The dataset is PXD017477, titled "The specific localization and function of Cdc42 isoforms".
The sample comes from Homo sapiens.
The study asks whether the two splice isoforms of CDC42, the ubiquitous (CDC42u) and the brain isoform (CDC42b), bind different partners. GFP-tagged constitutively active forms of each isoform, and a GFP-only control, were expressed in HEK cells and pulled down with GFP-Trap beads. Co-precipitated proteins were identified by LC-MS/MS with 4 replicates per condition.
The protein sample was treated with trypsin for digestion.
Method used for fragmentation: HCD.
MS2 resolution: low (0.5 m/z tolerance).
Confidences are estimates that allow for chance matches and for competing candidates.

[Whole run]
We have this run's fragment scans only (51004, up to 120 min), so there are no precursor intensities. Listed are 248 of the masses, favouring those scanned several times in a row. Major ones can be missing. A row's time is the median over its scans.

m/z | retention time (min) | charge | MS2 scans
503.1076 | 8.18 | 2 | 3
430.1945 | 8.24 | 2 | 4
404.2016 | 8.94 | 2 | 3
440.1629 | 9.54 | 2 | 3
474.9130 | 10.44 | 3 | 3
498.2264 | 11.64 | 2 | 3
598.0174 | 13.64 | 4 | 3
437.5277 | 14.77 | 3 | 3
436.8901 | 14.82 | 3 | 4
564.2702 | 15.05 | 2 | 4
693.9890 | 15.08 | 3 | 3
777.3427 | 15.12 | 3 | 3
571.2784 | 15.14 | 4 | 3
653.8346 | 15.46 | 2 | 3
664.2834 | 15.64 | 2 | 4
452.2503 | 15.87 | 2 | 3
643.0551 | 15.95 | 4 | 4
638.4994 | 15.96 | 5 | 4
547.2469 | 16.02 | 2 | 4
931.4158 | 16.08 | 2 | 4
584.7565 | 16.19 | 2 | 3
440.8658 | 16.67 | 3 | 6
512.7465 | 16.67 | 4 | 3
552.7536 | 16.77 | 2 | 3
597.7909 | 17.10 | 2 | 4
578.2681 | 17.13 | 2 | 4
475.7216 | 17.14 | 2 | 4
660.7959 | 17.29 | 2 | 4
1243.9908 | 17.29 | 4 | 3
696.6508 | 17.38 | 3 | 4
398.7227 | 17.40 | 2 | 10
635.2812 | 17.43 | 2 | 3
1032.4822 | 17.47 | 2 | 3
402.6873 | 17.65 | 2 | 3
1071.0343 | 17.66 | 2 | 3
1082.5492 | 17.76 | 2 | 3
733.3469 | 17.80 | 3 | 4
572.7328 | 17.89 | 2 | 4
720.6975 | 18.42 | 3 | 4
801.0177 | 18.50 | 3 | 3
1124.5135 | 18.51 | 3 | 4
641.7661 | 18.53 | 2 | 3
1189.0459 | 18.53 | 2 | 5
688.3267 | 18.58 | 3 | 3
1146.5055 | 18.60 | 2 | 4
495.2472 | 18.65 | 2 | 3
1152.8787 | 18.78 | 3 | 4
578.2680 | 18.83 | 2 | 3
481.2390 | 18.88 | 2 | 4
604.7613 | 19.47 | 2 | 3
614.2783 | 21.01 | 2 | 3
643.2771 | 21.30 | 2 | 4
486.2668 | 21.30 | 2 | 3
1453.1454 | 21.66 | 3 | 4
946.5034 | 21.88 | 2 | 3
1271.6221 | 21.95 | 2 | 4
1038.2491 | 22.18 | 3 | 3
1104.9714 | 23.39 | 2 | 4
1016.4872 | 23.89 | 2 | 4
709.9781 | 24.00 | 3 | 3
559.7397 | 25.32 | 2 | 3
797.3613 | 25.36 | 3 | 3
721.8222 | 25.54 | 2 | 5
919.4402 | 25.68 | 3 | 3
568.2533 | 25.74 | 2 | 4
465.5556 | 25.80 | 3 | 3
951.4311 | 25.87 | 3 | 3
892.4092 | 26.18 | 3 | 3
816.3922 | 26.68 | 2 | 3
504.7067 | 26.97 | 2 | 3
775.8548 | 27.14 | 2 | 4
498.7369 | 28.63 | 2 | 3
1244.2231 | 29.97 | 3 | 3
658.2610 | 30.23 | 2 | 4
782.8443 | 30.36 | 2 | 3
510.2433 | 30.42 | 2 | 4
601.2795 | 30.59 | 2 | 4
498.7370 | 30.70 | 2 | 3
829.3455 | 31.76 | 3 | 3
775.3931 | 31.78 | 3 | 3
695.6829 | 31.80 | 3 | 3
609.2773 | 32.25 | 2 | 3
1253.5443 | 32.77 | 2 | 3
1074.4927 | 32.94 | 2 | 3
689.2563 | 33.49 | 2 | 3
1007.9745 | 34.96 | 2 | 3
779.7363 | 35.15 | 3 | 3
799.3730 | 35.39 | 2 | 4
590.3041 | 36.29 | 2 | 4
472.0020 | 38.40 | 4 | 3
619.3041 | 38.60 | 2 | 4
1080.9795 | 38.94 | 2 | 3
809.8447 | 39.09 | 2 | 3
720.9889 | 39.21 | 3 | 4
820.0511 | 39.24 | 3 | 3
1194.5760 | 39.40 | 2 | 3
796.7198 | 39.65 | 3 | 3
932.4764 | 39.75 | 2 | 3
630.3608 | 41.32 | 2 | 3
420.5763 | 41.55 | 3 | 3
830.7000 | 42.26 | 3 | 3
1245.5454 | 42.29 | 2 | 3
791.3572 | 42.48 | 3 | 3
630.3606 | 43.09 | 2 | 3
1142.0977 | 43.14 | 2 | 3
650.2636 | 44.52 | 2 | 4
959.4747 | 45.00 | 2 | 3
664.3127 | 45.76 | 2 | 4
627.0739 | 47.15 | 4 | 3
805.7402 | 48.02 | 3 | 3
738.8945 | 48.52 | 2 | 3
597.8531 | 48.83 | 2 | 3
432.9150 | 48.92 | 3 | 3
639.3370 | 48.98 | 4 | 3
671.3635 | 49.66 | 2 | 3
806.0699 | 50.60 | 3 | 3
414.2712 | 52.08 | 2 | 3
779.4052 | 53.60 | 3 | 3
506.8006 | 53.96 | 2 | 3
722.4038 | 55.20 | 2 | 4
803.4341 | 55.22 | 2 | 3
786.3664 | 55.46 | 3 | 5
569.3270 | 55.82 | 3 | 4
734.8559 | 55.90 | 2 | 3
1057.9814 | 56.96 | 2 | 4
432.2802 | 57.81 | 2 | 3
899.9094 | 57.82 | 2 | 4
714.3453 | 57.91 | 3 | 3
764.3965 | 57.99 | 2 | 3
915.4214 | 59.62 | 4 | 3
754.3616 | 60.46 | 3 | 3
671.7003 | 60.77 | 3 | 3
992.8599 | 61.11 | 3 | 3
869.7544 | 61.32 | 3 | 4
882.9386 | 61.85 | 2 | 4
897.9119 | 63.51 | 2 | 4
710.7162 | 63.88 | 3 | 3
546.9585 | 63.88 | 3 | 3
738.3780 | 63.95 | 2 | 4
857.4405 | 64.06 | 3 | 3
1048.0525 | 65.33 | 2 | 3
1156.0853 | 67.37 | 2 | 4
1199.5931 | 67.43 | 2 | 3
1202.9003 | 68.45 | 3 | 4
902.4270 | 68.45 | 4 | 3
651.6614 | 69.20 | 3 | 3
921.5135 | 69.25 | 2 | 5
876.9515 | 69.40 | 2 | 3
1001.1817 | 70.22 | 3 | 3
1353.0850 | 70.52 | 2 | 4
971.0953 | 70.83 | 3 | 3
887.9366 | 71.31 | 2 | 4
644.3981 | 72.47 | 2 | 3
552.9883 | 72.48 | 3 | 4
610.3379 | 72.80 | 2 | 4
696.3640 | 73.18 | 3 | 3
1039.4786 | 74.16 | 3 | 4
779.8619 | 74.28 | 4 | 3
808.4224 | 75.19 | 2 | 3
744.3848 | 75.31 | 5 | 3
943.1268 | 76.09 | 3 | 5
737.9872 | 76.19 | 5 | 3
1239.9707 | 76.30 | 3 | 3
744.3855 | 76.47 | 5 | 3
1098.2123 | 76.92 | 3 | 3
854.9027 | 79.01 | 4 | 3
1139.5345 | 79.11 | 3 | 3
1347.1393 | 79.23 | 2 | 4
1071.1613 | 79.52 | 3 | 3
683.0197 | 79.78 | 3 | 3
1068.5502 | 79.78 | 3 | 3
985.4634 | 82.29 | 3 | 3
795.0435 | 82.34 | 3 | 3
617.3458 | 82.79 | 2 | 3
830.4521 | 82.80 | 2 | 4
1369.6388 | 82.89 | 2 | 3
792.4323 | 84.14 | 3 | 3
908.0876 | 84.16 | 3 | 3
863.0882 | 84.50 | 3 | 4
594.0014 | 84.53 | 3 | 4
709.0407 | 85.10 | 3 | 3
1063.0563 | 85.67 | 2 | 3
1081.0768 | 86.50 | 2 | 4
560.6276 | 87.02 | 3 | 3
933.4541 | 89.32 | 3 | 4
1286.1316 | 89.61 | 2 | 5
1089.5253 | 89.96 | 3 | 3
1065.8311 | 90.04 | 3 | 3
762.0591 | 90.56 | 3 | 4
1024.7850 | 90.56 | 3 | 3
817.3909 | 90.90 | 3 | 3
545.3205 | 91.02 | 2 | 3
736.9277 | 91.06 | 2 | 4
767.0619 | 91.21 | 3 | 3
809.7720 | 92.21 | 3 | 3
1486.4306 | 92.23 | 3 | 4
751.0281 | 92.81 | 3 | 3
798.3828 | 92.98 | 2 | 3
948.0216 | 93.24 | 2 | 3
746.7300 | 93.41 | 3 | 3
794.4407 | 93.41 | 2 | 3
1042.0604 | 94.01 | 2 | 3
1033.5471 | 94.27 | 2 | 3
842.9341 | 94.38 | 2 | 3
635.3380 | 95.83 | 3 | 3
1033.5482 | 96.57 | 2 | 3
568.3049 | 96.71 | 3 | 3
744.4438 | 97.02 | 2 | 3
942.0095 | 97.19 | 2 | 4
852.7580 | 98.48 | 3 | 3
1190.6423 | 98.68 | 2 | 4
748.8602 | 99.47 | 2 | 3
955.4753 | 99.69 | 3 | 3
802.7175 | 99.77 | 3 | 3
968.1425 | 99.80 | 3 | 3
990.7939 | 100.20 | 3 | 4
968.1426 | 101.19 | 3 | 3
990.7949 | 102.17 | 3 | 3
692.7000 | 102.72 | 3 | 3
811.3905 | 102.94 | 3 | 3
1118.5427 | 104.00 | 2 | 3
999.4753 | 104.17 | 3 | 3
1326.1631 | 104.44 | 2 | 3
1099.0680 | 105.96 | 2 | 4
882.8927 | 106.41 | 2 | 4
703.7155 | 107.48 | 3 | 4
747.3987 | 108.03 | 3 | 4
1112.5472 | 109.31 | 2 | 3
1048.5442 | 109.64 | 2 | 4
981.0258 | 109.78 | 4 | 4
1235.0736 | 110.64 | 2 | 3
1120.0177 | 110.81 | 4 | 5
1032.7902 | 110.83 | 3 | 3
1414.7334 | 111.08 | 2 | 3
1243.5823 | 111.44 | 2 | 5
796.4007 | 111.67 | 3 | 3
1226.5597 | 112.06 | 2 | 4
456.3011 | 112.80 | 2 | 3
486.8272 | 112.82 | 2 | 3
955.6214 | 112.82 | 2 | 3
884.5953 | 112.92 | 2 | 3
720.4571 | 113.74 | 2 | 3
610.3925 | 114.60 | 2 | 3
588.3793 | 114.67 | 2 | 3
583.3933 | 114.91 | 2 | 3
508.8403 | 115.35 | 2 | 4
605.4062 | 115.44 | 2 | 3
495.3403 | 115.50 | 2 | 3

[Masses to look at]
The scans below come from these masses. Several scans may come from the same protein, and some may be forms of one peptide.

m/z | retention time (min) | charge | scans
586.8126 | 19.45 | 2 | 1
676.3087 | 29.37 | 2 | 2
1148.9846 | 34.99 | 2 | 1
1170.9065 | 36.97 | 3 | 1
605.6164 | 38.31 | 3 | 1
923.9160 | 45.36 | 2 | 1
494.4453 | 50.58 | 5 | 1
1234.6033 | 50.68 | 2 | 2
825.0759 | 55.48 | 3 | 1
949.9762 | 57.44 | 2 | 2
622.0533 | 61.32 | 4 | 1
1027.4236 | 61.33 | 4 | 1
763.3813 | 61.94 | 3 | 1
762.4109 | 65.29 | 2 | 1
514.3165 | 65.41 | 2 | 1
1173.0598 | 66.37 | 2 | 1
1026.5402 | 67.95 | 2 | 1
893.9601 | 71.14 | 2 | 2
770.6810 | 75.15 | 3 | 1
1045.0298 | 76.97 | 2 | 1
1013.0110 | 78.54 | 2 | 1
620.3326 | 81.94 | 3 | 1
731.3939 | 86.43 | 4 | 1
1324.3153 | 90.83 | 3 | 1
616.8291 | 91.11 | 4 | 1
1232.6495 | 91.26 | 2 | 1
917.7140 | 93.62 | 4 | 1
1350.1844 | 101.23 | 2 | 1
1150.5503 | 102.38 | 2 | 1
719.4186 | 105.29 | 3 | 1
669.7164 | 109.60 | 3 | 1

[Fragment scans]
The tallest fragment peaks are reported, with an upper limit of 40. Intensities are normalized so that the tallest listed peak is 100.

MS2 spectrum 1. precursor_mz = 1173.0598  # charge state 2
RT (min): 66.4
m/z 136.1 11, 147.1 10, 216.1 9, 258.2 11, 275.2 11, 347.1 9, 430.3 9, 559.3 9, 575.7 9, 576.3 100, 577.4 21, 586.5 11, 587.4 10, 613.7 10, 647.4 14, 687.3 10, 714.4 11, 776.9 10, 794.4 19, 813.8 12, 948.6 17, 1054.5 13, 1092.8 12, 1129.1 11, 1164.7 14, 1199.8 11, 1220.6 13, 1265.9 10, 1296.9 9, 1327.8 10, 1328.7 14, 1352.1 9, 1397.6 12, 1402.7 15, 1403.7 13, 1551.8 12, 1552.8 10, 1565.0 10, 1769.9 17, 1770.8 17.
Fragment assignments:
  576.3 y5
  577.4 y5 M+1
  794.4 y7
  1770.8 b17 M+1
  1769.9 b17
  948.6 b9
  647.4 y6
  1397.6 y13
  1551.8 b15
  275.2 y2
  258.2 y2-NH3
  136.1 Y immonium
  1552.8 b15 M+1
  147.1 y1
  559.3 y5-NH3
Suggested sequence: VRYAACNAVGQMATDFAPGFQK (confidence 0.90)
Protein: Importin-5 (IPO5, O00410)

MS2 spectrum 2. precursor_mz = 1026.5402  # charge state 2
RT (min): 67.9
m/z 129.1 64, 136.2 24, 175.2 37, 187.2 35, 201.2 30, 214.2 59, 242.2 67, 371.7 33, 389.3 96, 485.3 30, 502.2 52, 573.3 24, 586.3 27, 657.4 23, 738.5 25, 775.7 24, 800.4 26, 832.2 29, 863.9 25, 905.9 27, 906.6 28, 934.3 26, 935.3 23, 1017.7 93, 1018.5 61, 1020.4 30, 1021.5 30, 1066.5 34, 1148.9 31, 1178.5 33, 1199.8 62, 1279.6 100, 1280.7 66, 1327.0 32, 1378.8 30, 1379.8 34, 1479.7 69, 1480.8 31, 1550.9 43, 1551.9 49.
Fragment assignments:
  1279.6 y10
  389.3 b3
  1017.7 prec-H2O^2+
  1479.7 y12
  242.2 b2
  1280.7 y10 M+1
  214.2 a2
  502.2 b4
  1551.9 y13 M+1
  1550.9 y13
  175.2 y1
  1178.5 y9
  1480.8 y12 M+1
  485.3 b4-NH3
  1378.8 y11
  832.2 y14^2+
  905.9 y15^2+
  573.3 b5
  775.7 y13^2+
  657.4 b6-NH3
Suggested sequence: QLFIATVTETEKQWTTR (confidence 0.99)
Protein: Zinc-regulated GTPase metalloprotein activator 1A (ZNG1A, Q9BRT8)

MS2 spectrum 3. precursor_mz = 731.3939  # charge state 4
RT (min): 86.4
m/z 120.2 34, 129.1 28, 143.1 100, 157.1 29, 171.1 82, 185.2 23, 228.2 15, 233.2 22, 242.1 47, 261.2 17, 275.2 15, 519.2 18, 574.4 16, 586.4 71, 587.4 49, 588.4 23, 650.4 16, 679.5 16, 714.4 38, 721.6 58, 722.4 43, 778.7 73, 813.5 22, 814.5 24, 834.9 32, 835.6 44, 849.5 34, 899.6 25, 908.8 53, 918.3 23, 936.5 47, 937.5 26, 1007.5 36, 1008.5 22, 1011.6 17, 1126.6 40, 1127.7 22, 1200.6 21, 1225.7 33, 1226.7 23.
Fragment assignments:
  778.7 b14^2+
  908.8 b16^2+
  242.1 b2
  936.5 y9
  722.4 b13^2+
  1126.6 b10
  1007.5 y10
  849.5 y8
  120.2 F immonium
  834.9 b15^2+
  157.1 y1-H2O
  937.5 y9 M+1
  899.6 b16-H2O^2+
  1127.7 b10 M+1
  1008.5 y10 M+1
  1011.6 b9
  574.4 y5
  228.2 b4^2+
Suggested sequence: KLRGETVQVDTTNILFVASGAFNGLDR at M+1 (confidence 0.80); KLRGETVQVDTTN(+0.98)ILFVASGAFNGLDR (confidence 0.10)
Protein: ATP-dependent clpX-like chaperone, mitochondrial (CLPX, O76031)

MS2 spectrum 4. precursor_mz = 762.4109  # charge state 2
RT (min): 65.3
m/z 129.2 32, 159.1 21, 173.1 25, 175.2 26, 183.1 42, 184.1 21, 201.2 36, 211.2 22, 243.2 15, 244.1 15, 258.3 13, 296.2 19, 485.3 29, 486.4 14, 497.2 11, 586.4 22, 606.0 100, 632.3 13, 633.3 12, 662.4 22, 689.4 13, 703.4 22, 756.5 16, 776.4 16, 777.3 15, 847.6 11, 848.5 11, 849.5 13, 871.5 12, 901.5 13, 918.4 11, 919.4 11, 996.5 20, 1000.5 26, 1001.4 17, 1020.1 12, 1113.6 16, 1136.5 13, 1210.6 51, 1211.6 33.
Fragment assignments:
  606.0 y10^2+
  1210.6 y10
  183.1 b2-H2O
  201.2 b2
  1211.6 y10 M+1
  129.2 y1-H2O
  1000.5 y8
  173.1 a2
  662.4 y11^2+
  296.2 b3-H2O
  1001.4 y8 M+1
  1113.6 y9
  756.5 y6
  689.4 b12^2+
  871.5 y7
Suggested sequence: ISLPIEDYFNKGK (confidence 0.99)
Protein: Origin recognition complex subunit 3 (ORC3, Q9UBD5)

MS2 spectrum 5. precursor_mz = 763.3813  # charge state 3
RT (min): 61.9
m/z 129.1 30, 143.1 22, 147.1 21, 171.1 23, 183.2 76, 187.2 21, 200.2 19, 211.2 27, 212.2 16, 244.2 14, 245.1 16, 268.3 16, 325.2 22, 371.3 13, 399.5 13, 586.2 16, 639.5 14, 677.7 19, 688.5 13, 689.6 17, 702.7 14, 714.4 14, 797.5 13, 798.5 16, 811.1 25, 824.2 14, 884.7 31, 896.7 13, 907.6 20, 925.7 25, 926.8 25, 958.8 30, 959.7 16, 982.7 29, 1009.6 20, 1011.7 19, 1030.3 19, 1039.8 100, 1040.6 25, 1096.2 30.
Fragment assignments:
  1039.8 y19^2+
  183.2 a2
  884.7 y15^2+
  1096.2 y20^2+
  129.1 y1-H2O
  982.7 y17^2+ or b10
  211.2 b2
  811.1 y14^2+
  325.2 b4
  147.1 y1
  268.3 b3
Suggested sequence: PLGGPVFSQVSDCDRLEQNVK (confidence 0.90)
Protein: FAST kinase domain-containing protein 3, mitochondrial (FASTKD3, Q14CZ7)

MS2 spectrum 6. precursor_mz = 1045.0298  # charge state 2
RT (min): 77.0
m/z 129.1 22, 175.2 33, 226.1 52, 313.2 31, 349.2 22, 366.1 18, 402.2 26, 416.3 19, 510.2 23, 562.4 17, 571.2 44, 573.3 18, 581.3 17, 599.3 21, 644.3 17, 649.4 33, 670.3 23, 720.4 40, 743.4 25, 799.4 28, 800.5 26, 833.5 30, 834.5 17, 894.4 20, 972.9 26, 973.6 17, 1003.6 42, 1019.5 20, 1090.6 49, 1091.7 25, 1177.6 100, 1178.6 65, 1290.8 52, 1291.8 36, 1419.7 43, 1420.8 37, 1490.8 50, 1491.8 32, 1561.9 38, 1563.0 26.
Fragment assignments:
  1177.6 y13
  1178.6 y13 M+1
  1290.8 y14
  1490.8 y16
  1090.6 y12
  1419.7 y15
  1003.6 y11
  720.4 y8
  1561.9 y17
  1420.8 y15 M+1
  1291.8 y14 M+1
  175.2 y1
  649.4 y7
  1491.8 y16 M+1
  833.5 y9
  799.4 b9
  972.9 y21^2+
  402.2 y4-H2O
  1563.0 y17 M+1
  1091.7 y12 M+1
  670.3 b8
  510.2 b6-H2O
  349.2 y3
  599.3 b7
  894.4 b10-H2O
  581.3 b7-H2O
  834.5 y9 M+1
  562.4 y6
Suggested sequence: GSPQSAAAELSSGLLASAAASSR (confidence 0.99)
Protein: Forkhead box protein C1 (FOXC1, Q12948)

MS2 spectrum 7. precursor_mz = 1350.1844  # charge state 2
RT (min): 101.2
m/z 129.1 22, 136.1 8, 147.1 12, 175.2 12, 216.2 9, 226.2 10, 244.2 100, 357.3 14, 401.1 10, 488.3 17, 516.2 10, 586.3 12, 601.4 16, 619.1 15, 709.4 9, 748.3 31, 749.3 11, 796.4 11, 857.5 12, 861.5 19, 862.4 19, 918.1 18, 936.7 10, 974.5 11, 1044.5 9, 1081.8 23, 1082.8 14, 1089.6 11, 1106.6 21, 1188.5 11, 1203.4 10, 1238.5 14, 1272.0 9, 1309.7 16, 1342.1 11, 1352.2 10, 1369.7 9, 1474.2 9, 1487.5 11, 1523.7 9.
Fragment assignments:
  244.2 y2
  748.3 b7
  1081.8 y9
  129.1 y1-H2O
  1106.6 b20^2+
  861.5 b8
  488.3 y4
  601.4 y5
  1309.7 y11
  1082.8 y9 M+1
  357.3 y3
  147.1 y1
  1089.6 b10
  749.3 b7 M+1
  974.5 b9
  226.2 y2-H2O
  936.7 b17^2+
Suggested sequence: ICEDSAEILDSDVLDRPLNIMIPK (confidence 0.90)
Protein: Transportin-1 (TNPO1, Q92973)

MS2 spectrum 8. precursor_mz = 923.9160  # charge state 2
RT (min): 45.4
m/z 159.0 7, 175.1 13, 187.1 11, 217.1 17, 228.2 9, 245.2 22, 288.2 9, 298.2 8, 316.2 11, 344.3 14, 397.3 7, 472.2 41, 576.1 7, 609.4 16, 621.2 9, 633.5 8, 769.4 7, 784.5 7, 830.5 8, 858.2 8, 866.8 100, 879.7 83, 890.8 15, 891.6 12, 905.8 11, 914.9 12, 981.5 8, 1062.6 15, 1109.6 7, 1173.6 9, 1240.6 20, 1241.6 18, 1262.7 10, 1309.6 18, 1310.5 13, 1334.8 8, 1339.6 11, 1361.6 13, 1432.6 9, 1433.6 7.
Fragment assignments:
  866.8 y7
  472.2 y4
  609.4 y5
  175.1 y1
  914.9 prec-H2O^2+
  288.2 y2
Suggested sequence: M[+15.9949]LVQCM[+15.9949]QDQEHPSIR (confidence 0.90)
Protein: Importin-5 (IPO5, O00410)

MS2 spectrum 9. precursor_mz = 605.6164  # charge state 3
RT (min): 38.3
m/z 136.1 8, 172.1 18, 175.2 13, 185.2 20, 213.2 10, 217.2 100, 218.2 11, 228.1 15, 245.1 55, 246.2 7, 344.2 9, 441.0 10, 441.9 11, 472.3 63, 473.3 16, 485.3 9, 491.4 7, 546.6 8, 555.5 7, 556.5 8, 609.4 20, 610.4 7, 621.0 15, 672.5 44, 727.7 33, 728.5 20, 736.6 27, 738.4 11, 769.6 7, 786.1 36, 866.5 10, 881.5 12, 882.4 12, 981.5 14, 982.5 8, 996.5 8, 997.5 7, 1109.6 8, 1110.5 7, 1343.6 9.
Compared with scan 8, this peptide measures about 31.99 Da lighter. Shared peaks include scan 8's y1, y5 and y7.
Fragment assignments:
  217.2 a2
  472.3 y4 or b4
  245.1 b2
  672.5 y11^2+ or b11^2+
  786.1 y13^2+
  736.6 y12^2+
  609.4 y5
  621.0 y10^2+
  981.5 y8
  175.2 y1
  738.4 y6
  866.5 y7
  1343.6 y11 or b11
  344.2 b3
  982.5 y8 M+1
  1109.6 y9
  555.5 y9^2+
  610.4 y5 M+1
Suggested sequence: MLVQCMQDQEHPSIR (confidence 0.90)
Protein: Importin-5 (IPO5, O00410)

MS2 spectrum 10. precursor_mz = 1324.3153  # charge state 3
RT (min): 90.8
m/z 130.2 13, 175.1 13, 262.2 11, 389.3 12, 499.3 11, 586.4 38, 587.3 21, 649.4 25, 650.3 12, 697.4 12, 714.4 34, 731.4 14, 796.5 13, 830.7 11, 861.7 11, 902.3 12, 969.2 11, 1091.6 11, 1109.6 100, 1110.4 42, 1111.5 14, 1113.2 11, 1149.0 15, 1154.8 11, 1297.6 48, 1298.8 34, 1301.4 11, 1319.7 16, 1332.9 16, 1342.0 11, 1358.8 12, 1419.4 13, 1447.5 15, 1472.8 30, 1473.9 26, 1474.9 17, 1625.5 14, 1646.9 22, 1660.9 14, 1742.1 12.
Fragment assignments:
  1297.6 y11
  1298.8 y11 M+1
  649.4 y11^2+
  1332.9 y27^2+
  1447.5 y30^2+
  1660.9 y34^2+
  175.1 y1
  830.7 y15^2+
Suggested sequence: LTSWYLN(+0.98)QAGGDLGHLASAAAAAAAAGYPGQQQNFHSVR (confidence 0.15); LTSWYLNQAGGDLGHLASAAAAAAAAGYPGQQQNFHSVR at M+1 (confidence 0.15); LTSWYLNQ(+0.98)AGGDLGHLASAAAAAAAAGYPGQQQNFHSVR (confidence 0.10); anything else (confidence 0.60)
Protein: Forkhead box protein C1 (FOXC1, Q12948), if the peptide is right

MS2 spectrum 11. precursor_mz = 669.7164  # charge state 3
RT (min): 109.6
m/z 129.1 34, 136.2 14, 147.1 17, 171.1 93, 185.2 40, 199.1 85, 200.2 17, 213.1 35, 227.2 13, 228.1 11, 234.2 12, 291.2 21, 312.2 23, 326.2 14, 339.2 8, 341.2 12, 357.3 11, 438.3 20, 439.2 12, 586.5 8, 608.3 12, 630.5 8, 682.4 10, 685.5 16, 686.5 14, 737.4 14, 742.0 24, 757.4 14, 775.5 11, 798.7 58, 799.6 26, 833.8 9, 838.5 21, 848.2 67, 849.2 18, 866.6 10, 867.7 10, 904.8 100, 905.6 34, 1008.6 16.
Fragment assignments:
  904.8 y16^2+
  171.1 a2
  199.1 b2
  848.2 y15^2+
  798.7 y14^2+
  129.1 y1-H2O
  742.0 y13^2+
  312.2 b3
  291.2 y3
  438.3 y4
  147.1 y1
  685.5 y12^2+
  234.2 y2
Suggested sequence: VVIVLIDALRDDFVFGSK at M+1 (confidence 0.99)
Protein: GPI ethanolamine phosphate transferase 2, catalytic subunit (PIGG, Q5H8A4)

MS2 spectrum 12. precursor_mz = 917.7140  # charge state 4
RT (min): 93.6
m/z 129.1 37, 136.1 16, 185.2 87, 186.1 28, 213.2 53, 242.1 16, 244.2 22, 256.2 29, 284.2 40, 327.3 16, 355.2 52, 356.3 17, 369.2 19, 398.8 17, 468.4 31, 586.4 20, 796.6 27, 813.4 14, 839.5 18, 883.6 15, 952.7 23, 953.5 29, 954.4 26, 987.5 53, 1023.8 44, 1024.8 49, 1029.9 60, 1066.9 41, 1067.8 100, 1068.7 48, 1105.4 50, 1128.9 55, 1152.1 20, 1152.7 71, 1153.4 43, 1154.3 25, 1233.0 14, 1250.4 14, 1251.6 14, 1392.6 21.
Fragment assignments:
  185.2 a2
  1152.7 y32^3+
  1029.9 y28^3+
  1128.9 y31^3+
  213.2 b2
  355.2 b4
  1105.4 y30^3+
  284.2 b3
  129.1 y1-H2O
  468.4 b5
  256.2 a3
  953.5 y8
  244.2 y2
  1392.6 y13
  839.5 y7
  356.3 b4 M+1
  327.3 a4
Suggested sequence: VIAALLQTMEDQGNQRVQAHAAAALINFTEDCPK at M+1 (confidence 0.65); VIAALLQTMEDQGNQRVQAHAAAALIN[+0.9840]FTEDCPK (confidence 0.05); VIAALLQTMEDQGN[+0.9840]QRVQAHAAAALINFTEDCPK (confidence 0.05); anything else (confidence 0.25)
Protein: Importin-5 (IPO5, O00410), if the peptide is right

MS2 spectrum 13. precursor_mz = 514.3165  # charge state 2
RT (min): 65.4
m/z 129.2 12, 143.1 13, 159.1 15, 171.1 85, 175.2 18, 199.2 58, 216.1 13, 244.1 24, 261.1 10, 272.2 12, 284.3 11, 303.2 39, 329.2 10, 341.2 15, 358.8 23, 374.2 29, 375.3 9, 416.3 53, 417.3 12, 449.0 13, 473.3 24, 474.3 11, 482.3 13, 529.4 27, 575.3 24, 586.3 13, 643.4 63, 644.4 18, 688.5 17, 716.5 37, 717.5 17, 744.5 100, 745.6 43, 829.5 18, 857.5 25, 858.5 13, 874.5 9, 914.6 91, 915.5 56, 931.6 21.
Fragment assignments:
  744.5 y7
  914.6 y9
  171.1 b2
  643.4 y6
  915.5 y9 M+1
  416.3 y4
  745.6 y7 M+1
  303.2 y3
  529.4 y5
  857.5 y8
  644.4 y6 M+1
  175.2 y1
  449.0 y9-H2O^2+
  482.3 b5-NH3
  143.1 a2
  858.5 y8 M+1
  417.3 y4 M+1
  284.3 b3
Suggested sequence: IGLTNLLGAR (confidence 0.99)
Protein: FAST kinase domain-containing protein 3, mitochondrial (FASTKD3, Q14CZ7)

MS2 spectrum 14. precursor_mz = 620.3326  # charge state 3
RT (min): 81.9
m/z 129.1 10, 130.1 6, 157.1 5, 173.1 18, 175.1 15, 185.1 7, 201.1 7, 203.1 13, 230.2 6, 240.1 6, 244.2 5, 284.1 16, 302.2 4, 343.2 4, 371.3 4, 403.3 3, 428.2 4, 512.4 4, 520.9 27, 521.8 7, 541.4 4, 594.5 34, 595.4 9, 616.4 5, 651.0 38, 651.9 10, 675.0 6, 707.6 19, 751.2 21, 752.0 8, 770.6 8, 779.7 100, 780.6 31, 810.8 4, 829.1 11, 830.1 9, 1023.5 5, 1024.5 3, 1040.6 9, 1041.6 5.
Fragment assignments:
  779.7 y14^2+
  651.0 y11^2+ or b13^2+
  594.5 y10^2+
  520.9 y9^2+
  751.2 y13^2+
  707.6 y12^2+
  284.1 b3-H2O
  175.1 y1 or a2
  203.1 b2
  829.1 y15^2+
  1040.6 y9
  770.6 y14-H2O^2+
  185.1 b2-H2O
  1023.5 y9-NH3
  157.1 y1-H2O
  616.4 y5
  1041.6 y9 M+1
  302.2 b3
  428.2 b5-H2O
  1024.5 y9-NH3 M+1
  403.3 y3
Suggested sequence: DSVGSLLFPVVEGRPMR (confidence 0.99)
Protein: GPI ethanolamine phosphate transferase 2, catalytic subunit (PIGG, Q5H8A4)

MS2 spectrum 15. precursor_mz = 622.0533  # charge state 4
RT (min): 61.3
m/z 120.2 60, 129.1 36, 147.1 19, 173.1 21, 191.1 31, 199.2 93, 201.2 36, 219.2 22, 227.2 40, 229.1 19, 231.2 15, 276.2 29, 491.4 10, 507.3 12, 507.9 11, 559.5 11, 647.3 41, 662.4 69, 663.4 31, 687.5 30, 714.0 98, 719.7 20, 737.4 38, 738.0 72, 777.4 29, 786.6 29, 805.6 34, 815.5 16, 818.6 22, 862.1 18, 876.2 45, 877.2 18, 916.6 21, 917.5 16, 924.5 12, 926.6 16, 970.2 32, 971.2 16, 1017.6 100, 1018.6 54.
Fragment assignments:
  714.0 y18^3+
  662.4 y5
  120.2 F immonium
  876.2 y7
  647.3 y16^3+
  129.1 b2
  805.6 y13^2+ or b15^2+
  970.2 y16^2+
  663.4 y5 M+1
  276.2 b3
  786.6 y20^3+
  777.4 y6
  877.2 y7 M+1
  862.1 y14^2+
  926.6 y15^2+
  507.3 b10^2+ or y8^2+
Suggested sequence: GAFASLSELHCDKLHVDPENFR (confidence 0.90)
Protein: Hemoglobin fetal subunit beta (P02081, Bos taurus) (or a close relative), a common contaminant

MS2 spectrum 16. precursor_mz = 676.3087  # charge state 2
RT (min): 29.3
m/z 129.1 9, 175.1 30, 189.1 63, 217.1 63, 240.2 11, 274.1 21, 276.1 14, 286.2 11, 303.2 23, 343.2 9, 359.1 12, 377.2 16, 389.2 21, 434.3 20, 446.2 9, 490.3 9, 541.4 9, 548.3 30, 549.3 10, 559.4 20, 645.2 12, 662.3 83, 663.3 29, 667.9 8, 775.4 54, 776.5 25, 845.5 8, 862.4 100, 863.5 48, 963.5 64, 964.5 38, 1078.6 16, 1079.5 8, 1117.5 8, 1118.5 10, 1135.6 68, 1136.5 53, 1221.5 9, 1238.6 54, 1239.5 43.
Fragment assignments:
  862.4 y7
  662.3 y5
  1135.6 y10
  963.5 y8
  189.1 a2
  217.1 b2
  1238.6 y11
  775.4 y6
  1136.5 y10 M+1
  863.5 y7 M+1
  1239.5 y11 M+1
  964.5 y8 M+1
  175.1 y1
  548.3 y4
  663.3 y5 M+1
  776.5 y6 M+1
  303.2 y2
  389.2 b4
  274.1 b3
  434.3 y3
  559.4 y10-H2O^2+ or b6-H2O
  1078.6 y9
  645.2 y5-NH3
  286.2 y2-NH3
  549.3 y4 M+1
  1118.5 y10-NH3
  490.3 b5
  1221.5 y11-NH3
  1079.5 y9 M+1
  1117.5 y10-H2O
  845.5 y7-NH3
Suggested sequence: LCGDTSLNNMQR (confidence 0.90)
Protein: Importin-5 (IPO5, O00410)

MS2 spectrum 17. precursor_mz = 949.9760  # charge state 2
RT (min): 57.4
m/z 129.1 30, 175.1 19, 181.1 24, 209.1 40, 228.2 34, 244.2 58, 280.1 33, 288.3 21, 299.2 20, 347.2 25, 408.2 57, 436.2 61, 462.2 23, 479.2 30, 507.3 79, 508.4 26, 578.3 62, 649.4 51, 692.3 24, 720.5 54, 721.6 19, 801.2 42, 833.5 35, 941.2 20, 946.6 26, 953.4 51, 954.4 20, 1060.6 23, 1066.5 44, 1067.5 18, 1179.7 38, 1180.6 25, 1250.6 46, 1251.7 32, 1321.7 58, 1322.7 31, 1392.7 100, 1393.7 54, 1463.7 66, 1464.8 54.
Fragment assignments:
  1392.7 y13
  507.3 b5
  1463.7 y14
  578.3 b6
  436.2 b4
  1321.7 y12
  244.2 y2
  720.5 b8
  1464.8 y14 M+1
  1393.7 y13 M+1
  649.4 b7
  953.4 y8
  1250.6 y11
  1066.5 y9
  801.2 y15^2+
  1179.7 y10
  833.5 b9
  228.2 b2
  1251.7 y11 M+1
  1322.7 y12 M+1
  479.2 a5
  129.1 y1-H2O
  946.6 b10
  508.4 b5 M+1
  347.2 y3
  1180.6 y10 M+1
  692.3 y6
  462.2 y4
  1060.6 b11
  954.4 y8 M+1
  299.2 b3
  941.2 prec-H2O^2+
  721.6 b8 M+1
  1067.5 y9 M+1
Suggested sequence: VQAHAAAALINFTEDCPK (confidence 0.90)
Protein: Importin-5 (IPO5, O00410)

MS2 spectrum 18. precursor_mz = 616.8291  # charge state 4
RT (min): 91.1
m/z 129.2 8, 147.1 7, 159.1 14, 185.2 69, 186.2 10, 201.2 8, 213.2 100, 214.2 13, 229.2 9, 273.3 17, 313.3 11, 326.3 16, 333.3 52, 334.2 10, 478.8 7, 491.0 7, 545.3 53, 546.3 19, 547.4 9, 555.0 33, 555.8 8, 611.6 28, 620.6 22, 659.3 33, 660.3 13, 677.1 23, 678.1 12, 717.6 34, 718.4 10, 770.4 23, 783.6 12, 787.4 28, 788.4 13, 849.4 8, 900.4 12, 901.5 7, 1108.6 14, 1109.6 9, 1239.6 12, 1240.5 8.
Fragment assignments:
  213.2 b2
  185.2 a2
  545.3 y4
  333.3 y2
  717.6 b12^2+
  659.3 y5
  787.4 y6
  770.4 y6-NH3
  546.3 y4 M+1
  273.3 y4^2+
  326.3 b3
  159.1 W immonium
  788.4 y6 M+1
  660.3 y5 M+1
  900.4 y7
  129.2 y1-H2O
  147.1 y1
  478.8 b12^3+
  901.5 y7 M+1
Suggested sequence: LVLPMIKEHIMQMLQNPDWK (confidence 0.99)
Protein: Importin-5 (IPO5, O00410)

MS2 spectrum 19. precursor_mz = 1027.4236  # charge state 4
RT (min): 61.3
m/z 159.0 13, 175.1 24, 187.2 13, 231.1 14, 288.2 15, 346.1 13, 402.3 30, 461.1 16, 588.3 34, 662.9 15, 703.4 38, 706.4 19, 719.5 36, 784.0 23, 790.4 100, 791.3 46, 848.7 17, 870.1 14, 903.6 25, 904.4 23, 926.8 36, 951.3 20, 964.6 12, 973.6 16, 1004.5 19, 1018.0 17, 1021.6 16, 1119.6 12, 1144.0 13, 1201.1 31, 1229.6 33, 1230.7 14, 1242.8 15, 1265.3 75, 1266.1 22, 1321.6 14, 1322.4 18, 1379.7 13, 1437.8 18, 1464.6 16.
Fragment assignments:
  790.4 y6
  1265.3 b22^2+
  791.3 y6 M+1
  703.4 y5
  719.5 b13^2+
  588.3 y4
  402.3 y3
  903.6 y7
  175.1 y1
  784.0 b14^2+
  1004.5 y8
  1437.8 b13
  848.7 b15^2+
  1464.6 y12
  662.9 b12^2+
  288.2 y2
  1321.6 b23^2+
  159.0 W immonium
  1119.6 y9
Suggested sequence: SRTVAQQHDEDGIEEEDDDDDEIDDDDTISDWNLR at M+1 (confidence 0.75); SRTVAQQ(+0.98)HDEDGIEEEDDDDDEIDDDDTISDWNLR (confidence 0.05); SRTVAQ(+0.98)QHDEDGIEEEDDDDDEIDDDDTISDWNLR (confidence 0.05); anything else (confidence 0.15)
Protein: Transportin-1 (TNPO1, Q92973)

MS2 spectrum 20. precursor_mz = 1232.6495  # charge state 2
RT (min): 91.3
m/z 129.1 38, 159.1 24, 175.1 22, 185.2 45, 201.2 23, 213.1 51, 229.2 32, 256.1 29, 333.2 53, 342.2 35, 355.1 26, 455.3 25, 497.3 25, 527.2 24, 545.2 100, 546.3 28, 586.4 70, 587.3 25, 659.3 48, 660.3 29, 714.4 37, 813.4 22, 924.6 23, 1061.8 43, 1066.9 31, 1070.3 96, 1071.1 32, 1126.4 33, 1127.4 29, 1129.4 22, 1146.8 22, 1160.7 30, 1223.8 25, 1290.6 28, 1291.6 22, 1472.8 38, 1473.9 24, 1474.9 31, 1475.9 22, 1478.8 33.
The same neutral mass as scan 18, at another charge and at about the same time. Shared peaks include scan 18's b2, y2, y4 and y5.
Fragment assignments:
  545.2 y4
  1070.3 y17^2+
  333.2 y2
  213.1 b2
  659.3 y5
  185.2 a2
  129.1 y1-H2O
  1126.4 y18^2+
  1290.6 y10
  546.3 y4 M+1
  1223.8 prec-H2O^2+
  159.1 W immonium
  527.2 y4-H2O
  924.6 b8
  1291.6 y10 M+1
Suggested sequence: LVLPMIKEHIMQMLQNPDWK (confidence 0.90)
Protein: Importin-5 (IPO5, O00410)

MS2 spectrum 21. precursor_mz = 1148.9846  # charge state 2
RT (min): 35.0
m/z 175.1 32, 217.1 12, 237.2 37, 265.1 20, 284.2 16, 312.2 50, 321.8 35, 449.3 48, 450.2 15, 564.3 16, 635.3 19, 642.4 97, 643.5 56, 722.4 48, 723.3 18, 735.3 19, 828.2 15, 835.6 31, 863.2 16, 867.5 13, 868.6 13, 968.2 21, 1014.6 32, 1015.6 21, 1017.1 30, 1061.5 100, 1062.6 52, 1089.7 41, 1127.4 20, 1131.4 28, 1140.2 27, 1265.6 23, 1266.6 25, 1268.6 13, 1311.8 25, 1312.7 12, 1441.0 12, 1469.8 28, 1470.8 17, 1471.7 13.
Fragment assignments:
  1061.5 y8
  1062.6 y8 M+1
  312.2 y2
  449.3 y3
  722.4 y5
  237.2 a2
  175.1 y1
  835.6 y6
  1017.1 y17^2+
  1469.8 y12
  1131.4 b10-H2O
  1140.2 prec-H2O^2+
  1311.8 y10
  265.1 b2
  735.3 y12^2+
  635.3 y4
  723.3 y5 M+1
  1470.8 y12 M+1
  450.2 y3 M+1
  828.2 b7
  1312.7 y10 M+1
Suggested sequence: TYSECEDGTYSPEISWHHR (confidence 0.90)
Protein: Phosphatidylserine synthase 1 (PTDSS1, P48651)

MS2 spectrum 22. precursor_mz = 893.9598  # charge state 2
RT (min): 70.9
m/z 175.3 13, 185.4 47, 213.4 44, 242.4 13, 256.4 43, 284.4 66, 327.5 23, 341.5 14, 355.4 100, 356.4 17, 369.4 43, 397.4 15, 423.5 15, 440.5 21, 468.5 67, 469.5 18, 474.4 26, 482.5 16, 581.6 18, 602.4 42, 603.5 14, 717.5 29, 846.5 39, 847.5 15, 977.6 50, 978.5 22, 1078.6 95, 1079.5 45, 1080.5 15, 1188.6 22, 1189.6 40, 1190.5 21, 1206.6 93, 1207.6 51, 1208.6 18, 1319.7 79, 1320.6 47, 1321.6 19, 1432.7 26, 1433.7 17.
Fragment assignments:
  355.4 b4
  1078.6 y9
  1206.6 y10
  1319.7 y11
  468.5 b5
  284.4 b3
  1207.6 y10 M+1
  977.6 y8
  1320.6 y11 M+1
  185.4 a2
  1079.5 y9 M+1
  213.4 b2
  256.4 a3
  602.4 y5
  846.5 y7
  717.5 y6
  474.4 y4
  1432.7 y12
  327.5 a4
  978.5 y8 M+1
  1188.6 y10-H2O
  440.5 a5
  469.5 b5 M+1
  581.6 b6
  356.4 b4 M+1
  1433.7 y12 M+1
  847.5 y7 M+1
  603.5 y5 M+1
  175.3 y1
Suggested sequence: VIAALLQTMEDQGNQR (confidence 0.99)
Protein: Importin-5 (IPO5, O00410)

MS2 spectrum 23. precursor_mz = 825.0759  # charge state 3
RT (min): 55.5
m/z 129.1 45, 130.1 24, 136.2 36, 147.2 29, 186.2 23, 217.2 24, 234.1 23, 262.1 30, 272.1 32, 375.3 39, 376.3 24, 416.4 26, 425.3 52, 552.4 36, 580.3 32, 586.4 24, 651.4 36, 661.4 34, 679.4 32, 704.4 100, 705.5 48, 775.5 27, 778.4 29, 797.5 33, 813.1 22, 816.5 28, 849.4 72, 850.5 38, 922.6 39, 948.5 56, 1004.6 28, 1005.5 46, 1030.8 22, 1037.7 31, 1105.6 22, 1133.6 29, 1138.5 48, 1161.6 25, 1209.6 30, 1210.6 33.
Relative to scan 1, the neutral mass is about 128.10 Da heavier. The peaks in common include that scan's b9 and y1. Moved by the same mass: scan 1's y5 to 704.4 (y6 here), y6 to 775.5 (y7 here), y7 to 922.6 (y8 here).
Fragment assignments:
  704.4 y6
  849.4 b8
  948.5 b9
  425.3 b8^2+
  705.5 y6 M+1
  1138.5 y10
  1005.5 b10
  129.1 y1-H2O or b2^2+
  922.6 y8
  850.5 b8 M+1
  136.2 Y immonium
  1037.7 y9
  1209.6 y11
  778.4 b7
  1133.6 b11
  147.2 y1
  775.5 y7
  416.4 b8-H2O^2+
  813.1 y15^2+
  1105.6 a11
Suggested sequence: VRYAACNAVGQMATDFAPGFQKK (confidence 0.90)
Protein: Importin-5 (IPO5, O00410)

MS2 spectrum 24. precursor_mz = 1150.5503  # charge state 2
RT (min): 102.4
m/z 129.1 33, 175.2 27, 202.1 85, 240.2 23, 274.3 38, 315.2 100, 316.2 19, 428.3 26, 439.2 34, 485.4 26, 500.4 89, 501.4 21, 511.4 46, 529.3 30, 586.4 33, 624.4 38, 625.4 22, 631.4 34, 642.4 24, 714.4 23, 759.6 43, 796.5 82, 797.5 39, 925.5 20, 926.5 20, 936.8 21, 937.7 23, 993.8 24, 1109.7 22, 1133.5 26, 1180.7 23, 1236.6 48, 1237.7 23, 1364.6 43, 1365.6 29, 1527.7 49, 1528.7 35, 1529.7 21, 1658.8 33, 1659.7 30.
Fragment assignments:
  315.2 b3
  500.4 y4
  202.1 b2
  1527.7 y12
  1236.6 y10
  511.4 b5-H2O
  1364.6 y11
  759.6 y6
  624.4 b6-H2O
  274.3 y2
  1528.7 y12 M+1
  631.4 y5
  1658.8 y13
  1659.7 y13 M+1
  529.3 b5
  1365.6 y11 M+1
  175.2 y1
  1133.5 y9
  428.3 b4
  642.4 b6
  993.8 y16^2+
  1237.7 y10 M+1
  936.8 y15^2+
Suggested sequence: SNILTLMYQCMQDKMPEVR (confidence 0.90)
Protein: Transportin-1 (TNPO1, Q92973)

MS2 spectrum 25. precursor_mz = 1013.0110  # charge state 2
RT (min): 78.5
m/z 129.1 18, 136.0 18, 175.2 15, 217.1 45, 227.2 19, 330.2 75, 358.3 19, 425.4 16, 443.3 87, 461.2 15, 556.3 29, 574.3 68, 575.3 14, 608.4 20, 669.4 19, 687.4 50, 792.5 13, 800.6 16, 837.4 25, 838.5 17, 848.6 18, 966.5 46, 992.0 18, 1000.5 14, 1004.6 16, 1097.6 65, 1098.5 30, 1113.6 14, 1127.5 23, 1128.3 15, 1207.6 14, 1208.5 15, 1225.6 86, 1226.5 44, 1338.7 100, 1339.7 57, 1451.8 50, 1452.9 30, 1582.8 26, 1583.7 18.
Fragment assignments:
  1338.7 y11
  443.3 b4
  1225.6 y10
  330.2 b3
  574.3 b5
  1097.6 y9
  1339.7 y11 M+1
  1451.8 y12
  687.4 b6
  966.5 y8
  217.1 b2
  1226.5 y10 M+1
  1098.5 y9 M+1
  1452.9 y12 M+1
  556.3 b5-H2O
  1582.8 y13
  837.4 y7
  608.4 y5
  669.4 b6-H2O
  129.1 y1-H2O
  1583.7 y13 M+1
  848.6 y14^2+
  838.5 y7 M+1
  800.6 b7
  425.4 b4-H2O
  1208.5 y10-NH3
  1207.6 y10-H2O
  575.3 b5 M+1
Suggested sequence: SELLMIIQMETQSSMRK (confidence 0.99)
Protein: Importin-5 (IPO5, O00410)

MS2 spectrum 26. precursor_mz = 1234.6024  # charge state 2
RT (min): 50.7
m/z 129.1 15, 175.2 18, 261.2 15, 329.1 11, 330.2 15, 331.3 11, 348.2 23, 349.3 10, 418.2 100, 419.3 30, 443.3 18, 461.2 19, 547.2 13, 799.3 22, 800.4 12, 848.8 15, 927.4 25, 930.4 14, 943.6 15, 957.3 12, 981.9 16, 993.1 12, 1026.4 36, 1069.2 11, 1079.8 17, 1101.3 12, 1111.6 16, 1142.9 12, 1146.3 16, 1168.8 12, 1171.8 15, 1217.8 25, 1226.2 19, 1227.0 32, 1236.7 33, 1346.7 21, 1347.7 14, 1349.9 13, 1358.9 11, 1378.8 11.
Fragment assignments:
  418.2 y4
  1026.4 b18^2+
  419.3 y4 M+1
  927.4 y8
  348.2 b3
  799.3 y7
  461.2 b4
  443.3 b4-H2O
  1111.6 y10
  261.2 b2
  330.2 b3-H2O
  129.1 y1-H2O
  800.4 y7 M+1
Suggested sequence: IFSIIAEGEMHEAIKHEDPCAK (confidence 0.90)
Protein: Importin-5 (IPO5, O00410)

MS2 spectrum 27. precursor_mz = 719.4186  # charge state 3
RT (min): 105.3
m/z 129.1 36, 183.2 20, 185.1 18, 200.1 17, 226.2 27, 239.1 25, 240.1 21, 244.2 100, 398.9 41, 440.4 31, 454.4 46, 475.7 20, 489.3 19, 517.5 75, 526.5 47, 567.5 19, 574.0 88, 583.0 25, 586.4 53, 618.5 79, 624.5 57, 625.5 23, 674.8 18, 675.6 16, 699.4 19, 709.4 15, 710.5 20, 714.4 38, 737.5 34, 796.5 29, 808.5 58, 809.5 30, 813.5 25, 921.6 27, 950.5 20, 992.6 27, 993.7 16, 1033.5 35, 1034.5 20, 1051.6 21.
Fragment assignments:
  244.2 y2
  574.0 b11-H2O^2+
  618.5 b12^2+
  517.5 b10-H2O^2+
  808.5 y8 or b7
  624.5 y6
  526.5 b10^2+
  454.4 y4
  129.1 y1-H2O
  1033.5 b10-H2O
  737.5 y7
  440.4 b8^2+
  992.6 y10
  921.6 y9
  226.2 y2-H2O
  583.0 b11^2+
  625.5 y6 M+1
  1051.6 b10
  950.5 b9
  183.2 b3^2+
  475.7 b9^2+
  1034.5 b10-H2O M+1
  710.5 b14^2+
  567.5 y5
  674.8 b13^2+ or y14^2+
  993.7 y10 M+1
  709.4 b6
Suggested sequence: HVQQTDVAATLAIALGLPIPK (confidence 0.99)
Protein: GPI ethanolamine phosphate transferase 2, catalytic subunit (PIGG, Q5H8A4)

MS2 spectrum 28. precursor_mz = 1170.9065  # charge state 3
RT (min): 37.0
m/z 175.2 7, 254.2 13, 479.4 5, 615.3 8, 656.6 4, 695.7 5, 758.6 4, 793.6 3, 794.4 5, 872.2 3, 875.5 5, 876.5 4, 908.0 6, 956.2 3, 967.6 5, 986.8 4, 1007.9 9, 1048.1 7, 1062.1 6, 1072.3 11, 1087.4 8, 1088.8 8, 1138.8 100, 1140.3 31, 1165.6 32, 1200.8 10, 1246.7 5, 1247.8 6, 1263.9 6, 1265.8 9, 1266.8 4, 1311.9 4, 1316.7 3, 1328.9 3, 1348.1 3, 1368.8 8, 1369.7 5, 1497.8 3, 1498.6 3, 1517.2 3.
Fragment assignments:
  1140.3 b21-H2O^2+
  254.2 b2
  1072.3 b19^2+
  1007.9 b18^2+
  1368.8 y13
  175.2 y1
  1369.7 y13 M+1
  479.4 b4-H3PO4
  986.8 y9
  758.6 y7
  1498.6 y14 M+1
  1497.8 y14
  793.6 b14^2+
Suggested sequence: RPRS(+79.97)PGSNSKVPEIEVTVEGPNNNNPQTSAVR (confidence 0.60); RPRSPGSNS(+79.97)KVPEIEVTVEGPNNNNPQTSAVR (confidence 0.10); RPRSPGS(+79.97)NSKVPEIEVTVEGPNNNNPQTSAVR (confidence 0.10); anything else (confidence 0.20)
Protein: General transcription factor II-I (GTF2I, P78347), if the peptide is right

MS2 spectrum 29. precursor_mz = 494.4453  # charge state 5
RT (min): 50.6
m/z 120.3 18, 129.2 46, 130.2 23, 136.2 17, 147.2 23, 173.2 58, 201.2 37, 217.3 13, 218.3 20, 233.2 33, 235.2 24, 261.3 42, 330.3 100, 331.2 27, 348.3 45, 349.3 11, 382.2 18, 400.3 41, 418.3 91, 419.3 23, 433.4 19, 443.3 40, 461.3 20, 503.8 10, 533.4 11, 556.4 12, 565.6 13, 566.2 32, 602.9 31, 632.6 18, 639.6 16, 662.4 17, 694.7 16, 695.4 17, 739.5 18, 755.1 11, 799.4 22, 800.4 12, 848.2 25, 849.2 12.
The same neutral mass as scan 26, in a different charge state and at about the same time. The peaks in common include scan 26's b2, b3, b4, y4 and y7.
Fragment assignments:
  330.3 b3-H2O
  418.3 y4
  129.2 y1-H2O
  348.3 b3
  261.3 b2
  400.3 y7^2+ or y4-H2O
  443.3 b4-H2O
  201.2 y2-NH3
  233.2 a2
  848.2 y15^2+
  419.3 y4 M+1
  147.2 y1
  799.4 y7
  218.3 y2
  461.3 b4
  433.4 a4
  632.6 y17^3+
  120.3 F immonium
  662.4 y6
  556.4 b5-H2O or y10^2+
  800.4 y7 M+1
  755.1 y13^2+
  533.4 y5
  503.8 y13^3+
Suggested sequence: IFSIIAEGEMHEAIKHEDPCAK (confidence 0.90)
Protein: Importin-5 (IPO5, O00410)

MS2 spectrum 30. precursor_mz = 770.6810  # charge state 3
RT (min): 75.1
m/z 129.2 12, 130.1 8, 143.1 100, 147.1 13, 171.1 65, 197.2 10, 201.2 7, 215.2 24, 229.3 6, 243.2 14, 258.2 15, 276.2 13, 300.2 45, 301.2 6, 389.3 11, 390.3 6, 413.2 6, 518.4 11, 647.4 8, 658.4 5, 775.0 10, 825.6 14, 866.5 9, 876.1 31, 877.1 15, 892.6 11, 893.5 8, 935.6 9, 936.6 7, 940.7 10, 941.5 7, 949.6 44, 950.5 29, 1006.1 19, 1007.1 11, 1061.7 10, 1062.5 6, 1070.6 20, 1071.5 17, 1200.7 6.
Fragment assignments: no assignments
Suggested sequence: no reliable match

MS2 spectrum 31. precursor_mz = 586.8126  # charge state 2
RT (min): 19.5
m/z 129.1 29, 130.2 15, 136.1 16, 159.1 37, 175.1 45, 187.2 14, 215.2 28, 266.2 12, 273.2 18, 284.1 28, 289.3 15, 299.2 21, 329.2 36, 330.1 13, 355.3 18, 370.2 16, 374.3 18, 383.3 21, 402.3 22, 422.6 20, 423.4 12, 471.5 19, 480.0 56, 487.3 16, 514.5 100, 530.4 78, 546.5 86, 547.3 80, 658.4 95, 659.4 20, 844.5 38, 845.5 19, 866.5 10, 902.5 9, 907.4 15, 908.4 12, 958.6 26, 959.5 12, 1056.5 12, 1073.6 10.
Fragment assignments:
  658.4 y5
  530.4 y4
  480.0 y7^2+
  175.1 y1
  844.5 y6
  159.1 W immonium
  329.2 b3
  215.2 b2
  958.6 y7
  402.3 y3
  659.4 y5 M+1
  845.5 y6 M+1
  487.3 a4
  187.2 a2
  1056.5 y8-NH3
  959.5 y7 M+1
  1073.6 y8
Suggested sequence: VDNWKQNLR (confidence 0.99)
Protein: Ubiquitin carboxyl-terminal hydrolase 22 (USP22, Q9UPT9)

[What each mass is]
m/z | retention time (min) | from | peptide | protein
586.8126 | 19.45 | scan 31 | VDNWKQNLR | USP22
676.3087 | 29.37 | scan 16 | LCGDTSLNNMQR | IPO5
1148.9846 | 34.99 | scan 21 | TYSECEDGTYSPEISWHHR | PTDSS1
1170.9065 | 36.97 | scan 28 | RPRS(+79.97)PGSNSKVPEIEVTVEGPNNNNPQTSAVR (uncertain) | GTF2I, if the peptide is right
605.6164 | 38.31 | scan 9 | MLVQCMQDQEHPSIR | IPO5
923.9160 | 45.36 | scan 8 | M[+15.9949]LVQCM[+15.9949]QDQEHPSIR | IPO5
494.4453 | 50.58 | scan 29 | IFSIIAEGEMHEAIKHEDPCAK | IPO5
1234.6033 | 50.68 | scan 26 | IFSIIAEGEMHEAIKHEDPCAK | IPO5
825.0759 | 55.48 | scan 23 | VRYAACNAVGQMATDFAPGFQKK | IPO5
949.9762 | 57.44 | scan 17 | VQAHAAAALINFTEDCPK | IPO5
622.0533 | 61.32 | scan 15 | GAFASLSELHCDKLHVDPENFR | Hemoglobin fetal subunit beta (P02081) of Bos taurus (or a close relative), a contaminant
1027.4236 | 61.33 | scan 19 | SRTVAQQHDEDGIEEEDDDDDEIDDDDTISDWNLR at M+1 (modification uncertain) | TNPO1
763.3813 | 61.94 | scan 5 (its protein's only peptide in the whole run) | PLGGPVFSQVSDCDRLEQNVK | FASTKD3 (rests on one peptide)
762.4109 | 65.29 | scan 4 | ISLPIEDYFNKGK | ORC3
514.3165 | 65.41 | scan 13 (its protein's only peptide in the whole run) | IGLTNLLGAR | FASTKD3 (rests on one peptide)
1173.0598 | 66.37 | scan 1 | VRYAACNAVGQMATDFAPGFQK | IPO5
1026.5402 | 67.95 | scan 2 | QLFIATVTETEKQWTTR | ZNG1A
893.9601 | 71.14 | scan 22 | VIAALLQTMEDQGNQR | IPO5
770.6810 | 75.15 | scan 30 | not assigned | -
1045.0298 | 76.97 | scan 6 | GSPQSAAAELSSGLLASAAASSR | FOXC1
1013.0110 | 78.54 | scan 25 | SELLMIIQMETQSSMRK | IPO5
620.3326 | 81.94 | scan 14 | DSVGSLLFPVVEGRPMR | PIGG
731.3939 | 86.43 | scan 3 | KLRGETVQVDTTNILFVASGAFNGLDR at M+1 (uncertain) | CLPX
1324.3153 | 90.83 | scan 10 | LTSWYLN(+0.98)QAGGDLGHLASAAAAAAAAGYPGQQQNFHSVR (only a guess) | FOXC1, if the peptide is right
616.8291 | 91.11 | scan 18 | LVLPMIKEHIMQMLQNPDWK | IPO5
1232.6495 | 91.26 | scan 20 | LVLPMIKEHIMQMLQNPDWK | IPO5
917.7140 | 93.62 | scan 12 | VIAALLQTMEDQGNQRVQAHAAAALINFTEDCPK at M+1 (uncertain) | IPO5, if the peptide is right
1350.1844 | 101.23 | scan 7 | ICEDSAEILDSDVLDRPLNIMIPK | TNPO1
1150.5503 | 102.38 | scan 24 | SNILTLMYQCMQDKMPEVR | TNPO1
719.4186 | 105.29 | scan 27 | HVQQTDVAATLAIALGLPIPK | PIGG
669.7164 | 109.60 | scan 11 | VVIVLIDALRDDFVFGSK at M+1 | PIGG

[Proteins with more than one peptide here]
- Scans 1, 8, 9, 16, 17, 18, 20, 22, 23, 25, 26 and 29: 9 peptides of Importin-5 (IPO5, O00410). These scans cover residues 91-107, 176-190, 265-276, 354-373, 415-437, 442-475 and 1038-1059 of its 1097 residues. Scan 12 may belong here too.
- Scans 5 and 13: 2 peptides of FAST kinase domain-containing protein 3, mitochondrial (FASTKD3, Q14CZ7). These scans cover residues 75-95 and 542-551 of its 662 residues.
- Scans 7, 19 and 24: 3 peptides of Transportin-1 (TNPO1, Q92973). These scans cover residues 163-186, 350-384 and 674-692 of its 898 residues.
- Scans 11, 14 and 27: 3 peptides of GPI ethanolamine phosphate transferase 2, catalytic subunit (PIGG, Q5H8A4). These scans cover residues 68-85 and 308-345 of its 983 residues.